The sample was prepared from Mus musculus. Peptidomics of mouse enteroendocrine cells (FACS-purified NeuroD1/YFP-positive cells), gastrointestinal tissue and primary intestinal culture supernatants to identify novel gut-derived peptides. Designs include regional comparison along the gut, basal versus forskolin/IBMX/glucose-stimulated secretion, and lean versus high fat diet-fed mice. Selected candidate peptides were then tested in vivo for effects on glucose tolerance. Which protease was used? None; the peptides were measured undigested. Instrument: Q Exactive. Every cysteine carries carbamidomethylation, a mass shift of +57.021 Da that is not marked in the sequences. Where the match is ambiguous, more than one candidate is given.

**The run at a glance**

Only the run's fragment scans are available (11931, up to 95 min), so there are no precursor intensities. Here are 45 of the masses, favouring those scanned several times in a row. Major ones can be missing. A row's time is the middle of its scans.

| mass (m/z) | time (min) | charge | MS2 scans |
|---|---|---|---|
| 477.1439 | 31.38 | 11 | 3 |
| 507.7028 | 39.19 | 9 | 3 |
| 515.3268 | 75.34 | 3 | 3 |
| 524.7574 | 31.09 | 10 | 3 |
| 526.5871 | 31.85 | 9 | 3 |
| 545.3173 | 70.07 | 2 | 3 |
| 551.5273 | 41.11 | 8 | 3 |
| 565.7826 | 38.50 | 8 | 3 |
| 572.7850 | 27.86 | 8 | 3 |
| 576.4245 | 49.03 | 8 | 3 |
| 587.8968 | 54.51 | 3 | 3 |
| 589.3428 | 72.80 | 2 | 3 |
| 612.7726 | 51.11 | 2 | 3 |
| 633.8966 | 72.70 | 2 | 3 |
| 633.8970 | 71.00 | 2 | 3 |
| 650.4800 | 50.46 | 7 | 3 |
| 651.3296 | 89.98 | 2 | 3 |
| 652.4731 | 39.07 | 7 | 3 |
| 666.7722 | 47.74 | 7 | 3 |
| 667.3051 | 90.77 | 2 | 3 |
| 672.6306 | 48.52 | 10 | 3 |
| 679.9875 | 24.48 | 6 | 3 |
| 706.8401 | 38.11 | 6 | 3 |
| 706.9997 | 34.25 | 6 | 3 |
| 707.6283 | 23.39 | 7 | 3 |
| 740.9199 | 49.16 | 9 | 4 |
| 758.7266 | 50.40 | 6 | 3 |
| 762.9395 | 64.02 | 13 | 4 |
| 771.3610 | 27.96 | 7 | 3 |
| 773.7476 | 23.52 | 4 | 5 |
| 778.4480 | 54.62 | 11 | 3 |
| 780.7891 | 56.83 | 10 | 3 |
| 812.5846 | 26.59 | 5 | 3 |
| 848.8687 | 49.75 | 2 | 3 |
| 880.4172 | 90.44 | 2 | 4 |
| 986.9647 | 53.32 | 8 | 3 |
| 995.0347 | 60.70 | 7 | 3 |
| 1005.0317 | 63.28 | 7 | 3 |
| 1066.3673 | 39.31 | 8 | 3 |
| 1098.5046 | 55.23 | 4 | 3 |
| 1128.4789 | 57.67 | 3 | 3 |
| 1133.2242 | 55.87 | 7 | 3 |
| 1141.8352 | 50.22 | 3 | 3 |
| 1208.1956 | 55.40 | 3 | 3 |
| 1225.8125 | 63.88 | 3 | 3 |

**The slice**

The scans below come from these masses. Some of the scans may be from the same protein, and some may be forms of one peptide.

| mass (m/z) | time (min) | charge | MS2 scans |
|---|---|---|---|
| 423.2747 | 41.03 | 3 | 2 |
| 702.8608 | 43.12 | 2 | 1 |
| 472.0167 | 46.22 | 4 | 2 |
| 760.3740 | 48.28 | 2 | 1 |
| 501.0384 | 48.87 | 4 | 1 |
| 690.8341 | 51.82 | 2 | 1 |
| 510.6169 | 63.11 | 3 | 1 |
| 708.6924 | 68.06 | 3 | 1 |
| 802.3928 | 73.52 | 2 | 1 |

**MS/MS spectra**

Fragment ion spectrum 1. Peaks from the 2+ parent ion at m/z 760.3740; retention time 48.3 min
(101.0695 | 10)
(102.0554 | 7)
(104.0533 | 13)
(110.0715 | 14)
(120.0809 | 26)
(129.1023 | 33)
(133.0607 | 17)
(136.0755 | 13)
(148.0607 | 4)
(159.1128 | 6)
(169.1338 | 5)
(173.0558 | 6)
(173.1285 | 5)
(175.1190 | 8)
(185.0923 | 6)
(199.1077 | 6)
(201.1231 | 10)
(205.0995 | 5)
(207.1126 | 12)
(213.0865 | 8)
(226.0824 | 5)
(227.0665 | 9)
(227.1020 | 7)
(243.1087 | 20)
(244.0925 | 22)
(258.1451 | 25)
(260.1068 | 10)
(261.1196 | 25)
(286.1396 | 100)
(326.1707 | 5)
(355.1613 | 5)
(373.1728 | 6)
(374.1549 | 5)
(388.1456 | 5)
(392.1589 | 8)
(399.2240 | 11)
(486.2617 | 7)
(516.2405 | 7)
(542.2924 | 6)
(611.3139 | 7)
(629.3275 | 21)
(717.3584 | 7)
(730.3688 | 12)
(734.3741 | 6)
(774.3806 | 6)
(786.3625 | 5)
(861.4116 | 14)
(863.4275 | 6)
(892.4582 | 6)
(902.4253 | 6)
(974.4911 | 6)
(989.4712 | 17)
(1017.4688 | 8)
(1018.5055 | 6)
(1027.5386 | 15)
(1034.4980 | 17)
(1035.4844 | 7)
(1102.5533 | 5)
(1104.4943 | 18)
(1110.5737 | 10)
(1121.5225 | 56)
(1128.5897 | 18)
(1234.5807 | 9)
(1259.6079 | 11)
Fragment assignments: 133.0607: y1 | 261.1196: y2 | 392.1589: y3 | 863.4275: y7 | 1034.4980: y9 | 1121.5225: y10 | 173.0558: b2 | 286.1396: b3 | 399.2240: b4 | 786.3625: b8 | 1027.5386: b10 | 1128.5897: b11 | 243.1087: y2-H2O | 244.0925: y2-NH3 | 717.3584: y6-NH3 | 1017.4688: y9-NH3 | 1104.4943: y10-NH3 | 1110.5737: b11-H2O | 258.1451: a3 | 173.1285: int. LS-CO | 201.1231: int. LS | 260.1068: int. MQ | 388.1456: int. SGNE | 101.0695: Imm-Q | 102.0554: Imm-E | 104.0533: Imm-M
Suggested sequence: DGLLSGNEKITMQN
How sure: 99%
From: Keratin, type I cytoskeletal 19 (Krt19, P19001) (or a close relative)

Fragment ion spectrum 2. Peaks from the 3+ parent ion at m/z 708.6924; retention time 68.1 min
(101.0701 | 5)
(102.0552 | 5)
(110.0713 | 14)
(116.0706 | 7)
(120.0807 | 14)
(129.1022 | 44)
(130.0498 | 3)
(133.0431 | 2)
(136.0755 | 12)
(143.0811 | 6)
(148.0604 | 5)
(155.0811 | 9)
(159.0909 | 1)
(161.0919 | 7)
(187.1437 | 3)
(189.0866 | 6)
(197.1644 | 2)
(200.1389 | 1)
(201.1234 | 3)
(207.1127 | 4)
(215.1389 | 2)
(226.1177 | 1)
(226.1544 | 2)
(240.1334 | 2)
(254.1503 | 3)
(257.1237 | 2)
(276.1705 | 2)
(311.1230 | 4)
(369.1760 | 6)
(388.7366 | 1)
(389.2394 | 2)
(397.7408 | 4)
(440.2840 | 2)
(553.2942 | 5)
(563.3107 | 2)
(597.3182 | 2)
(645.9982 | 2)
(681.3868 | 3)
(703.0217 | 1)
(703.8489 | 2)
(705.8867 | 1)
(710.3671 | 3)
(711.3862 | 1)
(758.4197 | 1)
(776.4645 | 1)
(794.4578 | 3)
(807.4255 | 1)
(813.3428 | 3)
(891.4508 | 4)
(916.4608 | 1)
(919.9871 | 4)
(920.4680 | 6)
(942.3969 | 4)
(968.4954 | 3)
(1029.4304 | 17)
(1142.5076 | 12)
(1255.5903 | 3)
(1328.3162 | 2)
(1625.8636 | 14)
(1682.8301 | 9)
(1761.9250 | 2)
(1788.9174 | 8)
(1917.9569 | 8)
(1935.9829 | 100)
Fragment assignments: 148.0604: y1 | 311.1230: y2 | 942.3969: y7 | 1029.4304: y8 | 1142.5076: y9 | 1255.5903: y10 | 1682.8301: y14 | 891.4508: y15++ | 1935.9829: y17 | 968.4954: y17++ | 645.9982: y17+++ | 189.0866: b2 | 130.0498: y1-H2O | 1917.9569: y17-H2O | 161.0919: a2 | 703.0217: precursor-NH3+++ | 155.0811: int. PG | 200.1389: int. AK | 201.1234: int. LS | 254.1503: int. PGV | 369.1760: int. PGVD | 553.2942: int. PGVDLA | 101.0701: Imm-Q | 102.0552: Imm-E | 136.0755: Imm-Y
Suggested sequence: STPGVDLAKILSEMRSQYE
How sure: 99%
From: Keratin, type I cytoskeletal 19 (Krt19, P19001) (or a close relative)

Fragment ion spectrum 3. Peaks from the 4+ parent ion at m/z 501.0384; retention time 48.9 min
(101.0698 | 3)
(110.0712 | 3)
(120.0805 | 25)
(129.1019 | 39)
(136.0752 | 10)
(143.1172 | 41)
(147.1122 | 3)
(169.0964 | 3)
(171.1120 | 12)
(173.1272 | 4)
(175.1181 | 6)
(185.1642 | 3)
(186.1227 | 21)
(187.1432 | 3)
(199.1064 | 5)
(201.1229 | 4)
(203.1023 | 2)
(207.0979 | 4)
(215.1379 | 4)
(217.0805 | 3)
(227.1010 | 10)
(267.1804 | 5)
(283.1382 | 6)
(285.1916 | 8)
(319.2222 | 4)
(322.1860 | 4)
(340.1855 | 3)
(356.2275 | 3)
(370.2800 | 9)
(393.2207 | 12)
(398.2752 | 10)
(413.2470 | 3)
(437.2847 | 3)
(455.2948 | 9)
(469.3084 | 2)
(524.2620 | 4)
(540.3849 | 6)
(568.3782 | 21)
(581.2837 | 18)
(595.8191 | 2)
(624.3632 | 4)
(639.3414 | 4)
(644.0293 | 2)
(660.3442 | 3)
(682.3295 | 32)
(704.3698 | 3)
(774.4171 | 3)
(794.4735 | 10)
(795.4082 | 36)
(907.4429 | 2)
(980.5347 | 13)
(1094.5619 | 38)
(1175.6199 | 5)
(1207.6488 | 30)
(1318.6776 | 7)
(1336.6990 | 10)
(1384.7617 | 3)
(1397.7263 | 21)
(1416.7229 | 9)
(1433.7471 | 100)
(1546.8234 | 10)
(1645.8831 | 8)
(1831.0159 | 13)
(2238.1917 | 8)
Fragment assignments: 175.1181: y1 | 322.1860: y2 | 393.2207: y3 | 524.2620: y4 | 581.2837: y5 | 682.3295: y6 | 795.4082: y7 | 980.5347: y9 | 1094.5619: y10 | 1207.6488: y11 | 1336.6990: y12 | 1433.7471: y13 | 1546.8234: y14 | 1645.8831: y15 | 1831.0159: y17 | 644.0293: y18+++ | 171.1120: b2 | 356.2275: b4 | 455.2948: b5 | 568.3782: b6 | 794.4735: b8 | 595.8191: y11-NH3++ | 1318.6776: y12-H2O | 660.3442: y12-NH3++ | 1416.7229: y13-NH3 | 437.2847: b5-H2O | 143.1172: a2 | 540.3849: a6 | 186.1227: int. GK | 187.1432: int. LT-CO | 199.1064: int. PE-CO | 215.1379: int. LT | 227.1010: int. PE | 285.1916: int. VGK | 340.1855: int. IPE | 398.2752: int. GKVI | 413.2470: int. LNGK | 639.3414: int. PELNGK | 120.0805: Imm-F
Suggested sequence: AVGKVIPELNGKLTGMAFR
How sure: 99%
From: Glyceraldehyde-3-phosphate dehydrogenase (Gapdh, P16858)

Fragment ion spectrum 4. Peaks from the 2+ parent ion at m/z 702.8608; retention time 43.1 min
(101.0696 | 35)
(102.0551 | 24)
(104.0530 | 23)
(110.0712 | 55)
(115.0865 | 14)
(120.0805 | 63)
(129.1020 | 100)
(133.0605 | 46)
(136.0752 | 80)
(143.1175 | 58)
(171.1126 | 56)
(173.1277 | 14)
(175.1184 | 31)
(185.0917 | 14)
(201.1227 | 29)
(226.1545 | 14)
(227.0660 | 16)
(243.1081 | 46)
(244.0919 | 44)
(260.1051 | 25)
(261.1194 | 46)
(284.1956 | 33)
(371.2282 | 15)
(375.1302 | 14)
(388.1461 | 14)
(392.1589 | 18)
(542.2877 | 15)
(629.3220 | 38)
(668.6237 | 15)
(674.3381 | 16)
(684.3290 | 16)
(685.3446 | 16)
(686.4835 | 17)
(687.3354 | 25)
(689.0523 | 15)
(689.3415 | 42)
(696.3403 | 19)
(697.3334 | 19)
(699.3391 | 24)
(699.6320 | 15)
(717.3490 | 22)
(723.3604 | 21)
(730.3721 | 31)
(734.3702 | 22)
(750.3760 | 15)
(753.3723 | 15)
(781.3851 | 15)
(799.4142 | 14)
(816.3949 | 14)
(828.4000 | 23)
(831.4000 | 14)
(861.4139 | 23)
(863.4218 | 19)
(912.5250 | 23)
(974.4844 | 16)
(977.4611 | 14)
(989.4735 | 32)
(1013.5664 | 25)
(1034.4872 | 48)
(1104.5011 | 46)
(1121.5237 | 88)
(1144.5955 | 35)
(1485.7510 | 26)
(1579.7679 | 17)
Relative to scan 1, the neutral mass is about 115.03 Da lighter. Recurring here: scan 1's y1, y2, y3, y7, y9 and y10. Moved by the same mass: that scan's b3 to 171.1126 (b2 here), b4 to 284.1956 (b3 here), b10 to 912.5250 (b9 here), b11 to 1013.5664 (b10 here).
Fragment assignments: 133.0605: y1 | 261.1194: y2 | 392.1589: y3 | 863.4218: y7 | 977.4611: y8 | 1034.4872: y9 | 1121.5237: y10 | 674.3381: y12++ | 171.1126: b2 | 284.1956: b3 | 371.2282: b4 | 542.2877: b6 | 912.5250: b9 | 1013.5664: b10 | 1144.5955: b11 | 243.1081: y2-H2O | 244.0919: y2-NH3 | 375.1302: y3-NH3 | 717.3490: y6-NH3 | 1104.5011: y10-NH3 | 143.1175: a2 | 388.1461: int. SGNE | 101.0696: Imm-Q | 102.0551: Imm-E | 104.0530: Imm-M
Suggested sequence: GLLSGNEKITMQN
How sure: 99%
From: Keratin, type I cytoskeletal 19 (Krt19, P19001) (or a close relative)

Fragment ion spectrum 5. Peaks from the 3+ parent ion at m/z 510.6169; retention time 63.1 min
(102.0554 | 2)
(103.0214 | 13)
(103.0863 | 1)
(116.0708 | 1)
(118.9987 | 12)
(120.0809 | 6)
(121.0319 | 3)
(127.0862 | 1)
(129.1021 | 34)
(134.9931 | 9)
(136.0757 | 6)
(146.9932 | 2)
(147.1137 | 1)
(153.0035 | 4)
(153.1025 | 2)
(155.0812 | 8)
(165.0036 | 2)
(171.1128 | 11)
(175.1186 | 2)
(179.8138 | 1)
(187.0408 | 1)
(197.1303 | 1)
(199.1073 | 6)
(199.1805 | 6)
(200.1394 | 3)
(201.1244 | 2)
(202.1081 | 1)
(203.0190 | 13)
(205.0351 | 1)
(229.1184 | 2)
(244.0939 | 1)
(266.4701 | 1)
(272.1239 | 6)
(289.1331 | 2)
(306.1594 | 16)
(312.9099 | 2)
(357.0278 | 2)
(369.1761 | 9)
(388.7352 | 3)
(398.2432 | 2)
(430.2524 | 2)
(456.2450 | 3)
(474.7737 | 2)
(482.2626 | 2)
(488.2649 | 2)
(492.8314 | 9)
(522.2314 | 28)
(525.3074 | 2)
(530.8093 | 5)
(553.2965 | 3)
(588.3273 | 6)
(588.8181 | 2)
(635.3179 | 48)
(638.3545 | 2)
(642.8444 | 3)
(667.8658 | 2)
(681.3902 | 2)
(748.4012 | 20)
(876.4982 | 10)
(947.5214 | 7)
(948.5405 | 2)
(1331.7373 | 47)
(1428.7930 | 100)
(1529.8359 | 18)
Fragment assignments: 175.1186: y1 | 306.1594: y2 | 522.2314: y4 | 635.3179: y5 | 748.4012: y6 | 876.4982: y7 | 947.5214: y8 | 530.8093: y9++ | 588.3273: y10++ | 1331.7373: y12 | 1428.7930: y13 | 199.1073: b2 | 289.1331: y2-NH3 | 171.1128: a2 | 1529.8359: precursor | 127.0862: int. PG-CO | 155.0812: int. PG | 200.1394: int. AK | 201.1244: int. LS | 229.1184: int. DL | 272.1239: int. GVD | 369.1761: int. PGVD | 482.2626: int. PGVDL | 553.2965: int. PGVDLA | 102.0554: Imm-E
Suggested sequence: TPGVDLAKILSEMR
How sure: 99%
From: Keratin, type I cytoskeletal 19 (Krt19, P19001) (or a close relative)

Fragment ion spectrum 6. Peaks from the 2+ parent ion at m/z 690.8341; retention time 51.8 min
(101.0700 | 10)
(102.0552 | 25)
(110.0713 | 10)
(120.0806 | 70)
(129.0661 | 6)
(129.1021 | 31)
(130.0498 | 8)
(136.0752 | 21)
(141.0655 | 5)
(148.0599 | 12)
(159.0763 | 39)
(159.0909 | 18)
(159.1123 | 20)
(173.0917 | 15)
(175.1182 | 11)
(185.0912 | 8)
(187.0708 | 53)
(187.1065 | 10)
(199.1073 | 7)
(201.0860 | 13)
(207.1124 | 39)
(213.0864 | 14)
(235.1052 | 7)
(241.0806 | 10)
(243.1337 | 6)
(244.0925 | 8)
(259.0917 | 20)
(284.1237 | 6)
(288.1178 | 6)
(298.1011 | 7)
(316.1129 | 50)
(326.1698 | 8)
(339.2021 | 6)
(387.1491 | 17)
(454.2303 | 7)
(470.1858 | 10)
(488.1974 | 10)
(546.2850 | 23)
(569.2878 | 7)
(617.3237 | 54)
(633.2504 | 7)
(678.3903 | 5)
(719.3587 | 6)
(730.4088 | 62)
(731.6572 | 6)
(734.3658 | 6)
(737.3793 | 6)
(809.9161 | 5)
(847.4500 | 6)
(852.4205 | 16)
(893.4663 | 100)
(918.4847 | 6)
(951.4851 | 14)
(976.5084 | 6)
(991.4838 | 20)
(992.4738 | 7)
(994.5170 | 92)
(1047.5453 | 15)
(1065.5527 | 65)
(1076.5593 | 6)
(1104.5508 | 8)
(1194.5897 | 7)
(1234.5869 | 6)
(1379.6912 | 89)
Fragment assignments: 148.0599: y1 | 546.2850: y4 | 617.3237: y5 | 730.4088: y6 | 893.4663: y7 | 994.5170: y8 | 1065.5527: y9 | 1194.5897: y10 | 187.0708: b2 | 316.1129: b3 | 387.1491: b4 | 488.1974: b5 | 991.4838: b9 | 130.0498: y1-H2O | 259.0917: y2-H2O | 976.5084: y8-H2O | 1047.5453: y9-H2O | 298.1011: b3-H2O | 470.1858: b5-H2O | 633.2504: b6-H2O | 159.0763: a2 | 288.1178: a3 | 173.0917: int. AT | 201.0860: int. AE | 243.1337: int. IE | 102.0552: Imm-E | 136.0752: Imm-Y
Suggested sequence: DAEATYLARIEE
How sure: 99%
From: Keratin, type I cytoskeletal 19 (Krt19, P19001) (or a close relative)

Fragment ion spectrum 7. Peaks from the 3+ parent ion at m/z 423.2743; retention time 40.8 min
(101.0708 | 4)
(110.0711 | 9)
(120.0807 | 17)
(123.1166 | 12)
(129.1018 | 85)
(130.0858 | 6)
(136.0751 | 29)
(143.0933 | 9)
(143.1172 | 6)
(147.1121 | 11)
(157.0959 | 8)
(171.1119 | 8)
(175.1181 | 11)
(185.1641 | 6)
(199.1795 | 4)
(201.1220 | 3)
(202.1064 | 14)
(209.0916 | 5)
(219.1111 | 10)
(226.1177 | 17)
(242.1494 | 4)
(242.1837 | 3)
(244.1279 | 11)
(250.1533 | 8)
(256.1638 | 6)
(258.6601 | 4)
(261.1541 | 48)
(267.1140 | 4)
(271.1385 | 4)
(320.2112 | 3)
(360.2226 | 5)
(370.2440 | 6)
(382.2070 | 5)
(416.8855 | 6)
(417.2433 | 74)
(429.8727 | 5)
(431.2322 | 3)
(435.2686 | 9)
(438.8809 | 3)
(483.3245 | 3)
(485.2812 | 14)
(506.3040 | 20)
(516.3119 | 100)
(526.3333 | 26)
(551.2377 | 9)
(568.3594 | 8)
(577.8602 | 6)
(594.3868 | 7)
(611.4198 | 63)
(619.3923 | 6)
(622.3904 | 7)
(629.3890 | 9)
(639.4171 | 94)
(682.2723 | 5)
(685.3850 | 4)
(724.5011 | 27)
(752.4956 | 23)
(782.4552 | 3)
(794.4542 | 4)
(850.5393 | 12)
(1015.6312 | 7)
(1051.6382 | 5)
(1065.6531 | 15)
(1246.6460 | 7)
Fragment assignments: 147.1121: y1 | 261.1541: y2 | 360.2226: y3 | 417.2433: y4 | 516.3119: y5 | 258.6601: y5++ | 629.3890: y6 | 577.8602: y11++ | 171.1119: b2 | 526.3333: b5 | 639.4171: b6 | 320.2112: b6++ | 752.4956: b7 | 129.1018: y1-H2O | 130.0858: y1-NH3 | 244.1279: y2-NH3 | 622.3904: b6-NH3 | 143.1172: a2 | 242.1837: a3 | 611.4198: a6 | 724.5011: a7 | 157.0959: int. GV | 242.1494: int. QL | 256.1638: int. VGV | 271.1385: int. GVN | 370.2440: int. KQL | 483.3245: int. KQLI | 101.0708: Imm-Q
Suggested sequence: LGVKQLIVGVNK
How sure: 99%
From: Elongation factor 1-alpha 1 (Eef1a1, P10126) (or a close relative)

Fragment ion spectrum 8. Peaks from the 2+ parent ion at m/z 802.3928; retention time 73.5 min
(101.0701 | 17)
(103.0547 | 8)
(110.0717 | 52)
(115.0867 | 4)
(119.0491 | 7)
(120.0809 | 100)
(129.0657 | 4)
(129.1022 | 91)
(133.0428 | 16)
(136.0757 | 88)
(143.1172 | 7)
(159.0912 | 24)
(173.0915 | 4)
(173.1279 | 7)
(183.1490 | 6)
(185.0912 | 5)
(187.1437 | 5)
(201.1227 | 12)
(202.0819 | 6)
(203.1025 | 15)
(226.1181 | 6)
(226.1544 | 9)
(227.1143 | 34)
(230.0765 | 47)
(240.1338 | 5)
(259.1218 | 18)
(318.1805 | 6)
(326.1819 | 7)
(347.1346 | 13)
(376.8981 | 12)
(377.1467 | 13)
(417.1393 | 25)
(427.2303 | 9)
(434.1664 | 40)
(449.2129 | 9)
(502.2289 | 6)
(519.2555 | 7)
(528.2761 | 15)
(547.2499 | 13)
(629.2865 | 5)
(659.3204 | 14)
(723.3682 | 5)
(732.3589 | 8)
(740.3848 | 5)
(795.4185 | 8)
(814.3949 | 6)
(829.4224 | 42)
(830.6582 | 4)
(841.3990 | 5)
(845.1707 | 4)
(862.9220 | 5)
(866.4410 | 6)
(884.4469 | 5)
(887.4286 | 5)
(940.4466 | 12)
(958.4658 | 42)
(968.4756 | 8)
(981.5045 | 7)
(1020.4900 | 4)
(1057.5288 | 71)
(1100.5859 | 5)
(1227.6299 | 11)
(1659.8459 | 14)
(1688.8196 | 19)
Fragment assignments: 227.1143: y2 | 326.1819: y3 | 427.2303: y4 | 528.2761: y5 | 659.3204: y6 | 829.4224: y8 | 958.4658: y9 | 1057.5288: y10 | 1227.6299: y12 | 230.0765: b2 | 377.1467: b3 | 434.1664: b4 | 547.2499: b5 | 940.4466: y9-H2O | 417.1393: b4-NH3 | 629.2865: b6-NH3 | 202.0819: a2 | 519.2555: a5 | 173.1279: int. TV-CO | 185.0912: int. TT-H2O | 201.1227: int. TV | 203.1025: int. TT | 318.1805: int. FGI | 110.0717: Imm-H | 120.0809: Imm-F
Suggested sequence: DNFGIVEGLMTTVHA
How sure: 99%
From: Glyceraldehyde-3-phosphate dehydrogenase (Gapdh, P16858)

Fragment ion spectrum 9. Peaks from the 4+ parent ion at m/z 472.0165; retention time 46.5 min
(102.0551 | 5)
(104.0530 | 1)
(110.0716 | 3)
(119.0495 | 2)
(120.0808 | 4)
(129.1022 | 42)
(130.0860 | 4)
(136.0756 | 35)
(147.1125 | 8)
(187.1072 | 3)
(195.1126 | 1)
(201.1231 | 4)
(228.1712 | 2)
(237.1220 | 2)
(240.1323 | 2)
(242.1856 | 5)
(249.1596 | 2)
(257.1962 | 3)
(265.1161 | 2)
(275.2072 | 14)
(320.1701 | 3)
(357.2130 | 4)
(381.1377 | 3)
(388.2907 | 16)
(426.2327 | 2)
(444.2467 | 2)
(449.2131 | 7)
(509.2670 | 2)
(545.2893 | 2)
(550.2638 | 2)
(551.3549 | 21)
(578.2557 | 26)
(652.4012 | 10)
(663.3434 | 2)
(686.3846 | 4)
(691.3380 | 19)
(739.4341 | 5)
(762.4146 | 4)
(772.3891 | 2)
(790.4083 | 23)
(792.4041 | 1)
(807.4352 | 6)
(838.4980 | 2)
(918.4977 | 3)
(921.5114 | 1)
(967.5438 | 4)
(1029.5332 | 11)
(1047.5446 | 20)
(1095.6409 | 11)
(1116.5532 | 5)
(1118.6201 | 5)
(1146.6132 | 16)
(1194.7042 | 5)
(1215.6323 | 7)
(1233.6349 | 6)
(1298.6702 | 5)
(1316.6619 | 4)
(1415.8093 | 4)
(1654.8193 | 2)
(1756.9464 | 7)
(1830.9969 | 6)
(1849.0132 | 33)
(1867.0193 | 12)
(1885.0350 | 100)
Fragment assignments: 147.1125: y1 | 275.2072: y2 | 388.2907: y3 | 551.3549: y4 | 652.4012: y5 | 739.4341: y6 | 838.4980: y7 | 967.5438: y8 | 1095.6409: y9 | 1194.7042: y10 | 320.1701: b2 | 449.2131: b3 | 578.2557: b4 | 691.3380: b5 | 790.4083: b6 | 918.4977: b7 | 1047.5446: b8 | 1146.6132: b9 | 1233.6349: b10 | 129.1022: y1-H2O | 130.0860: y1-NH3 | 257.1962: y2-H2O | 1029.5332: b8-H2O | 1215.6323: b10-H2O | 550.2638: a4 | 663.3434: a5 | 762.4146: a6 | 1118.6201: a9 | 1885.0350: precursor | 187.1072: int. VS | 228.1712: int. VK | 237.1220: int. TY-CO | 242.1856: int. IK | 265.1161: int. TY | 357.2130: int. VKE | 444.2467: int. KEVS | 102.0551: Imm-E | 136.0756: Imm-Y
Suggested sequence: RYEEIVKEVSTYIKK
How sure: 99%
From: Elongation factor 1-alpha 1 (Eef1a1, P10126)

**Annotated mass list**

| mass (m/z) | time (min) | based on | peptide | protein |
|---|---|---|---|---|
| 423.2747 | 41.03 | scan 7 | LGVKQLIVGVNK | Eef1a1 (or a close relative) |
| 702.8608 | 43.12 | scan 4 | GLLSGNEKITMQN | Krt19 (or a close relative) |
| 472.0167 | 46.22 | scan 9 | RYEEIVKEVSTYIKK | Eef1a1 |
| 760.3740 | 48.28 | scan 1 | DGLLSGNEKITMQN | Krt19 (or a close relative) |
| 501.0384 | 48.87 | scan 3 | AVGKVIPELNGKLTGMAFR | Gapdh |
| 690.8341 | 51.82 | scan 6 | DAEATYLARIEE | Krt19 (or a close relative) |
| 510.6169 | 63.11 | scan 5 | TPGVDLAKILSEMR | Krt19 (or a close relative) |
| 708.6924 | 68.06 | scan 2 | STPGVDLAKILSEMRSQYE | Krt19 (or a close relative) |
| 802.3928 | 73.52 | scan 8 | DNFGIVEGLMTTVHA | Gapdh |

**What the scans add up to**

- Scans 1, 2, 4, 5 and 6: 5 peptides of Keratin, type I cytoskeletal 19 (Krt19, P19001). These scans cover residues 76-89, 242-260 and 269-280 of its 403 residues. 1 of the peptides could also come from a close relative.
- Scans 3 and 8: 2 peptides of Glyceraldehyde-3-phosphate dehydrogenase (Gapdh, P16858). These scans cover residues 164-178 and 214-232 of its 333 residues.
- Scans 7 and 9: 2 peptides of Elongation factor 1-alpha 1 (Eef1a1, P10126). These scans cover residues 143-154 and 166-180 of its 462 residues. 1 of the peptides could also come from a close relative.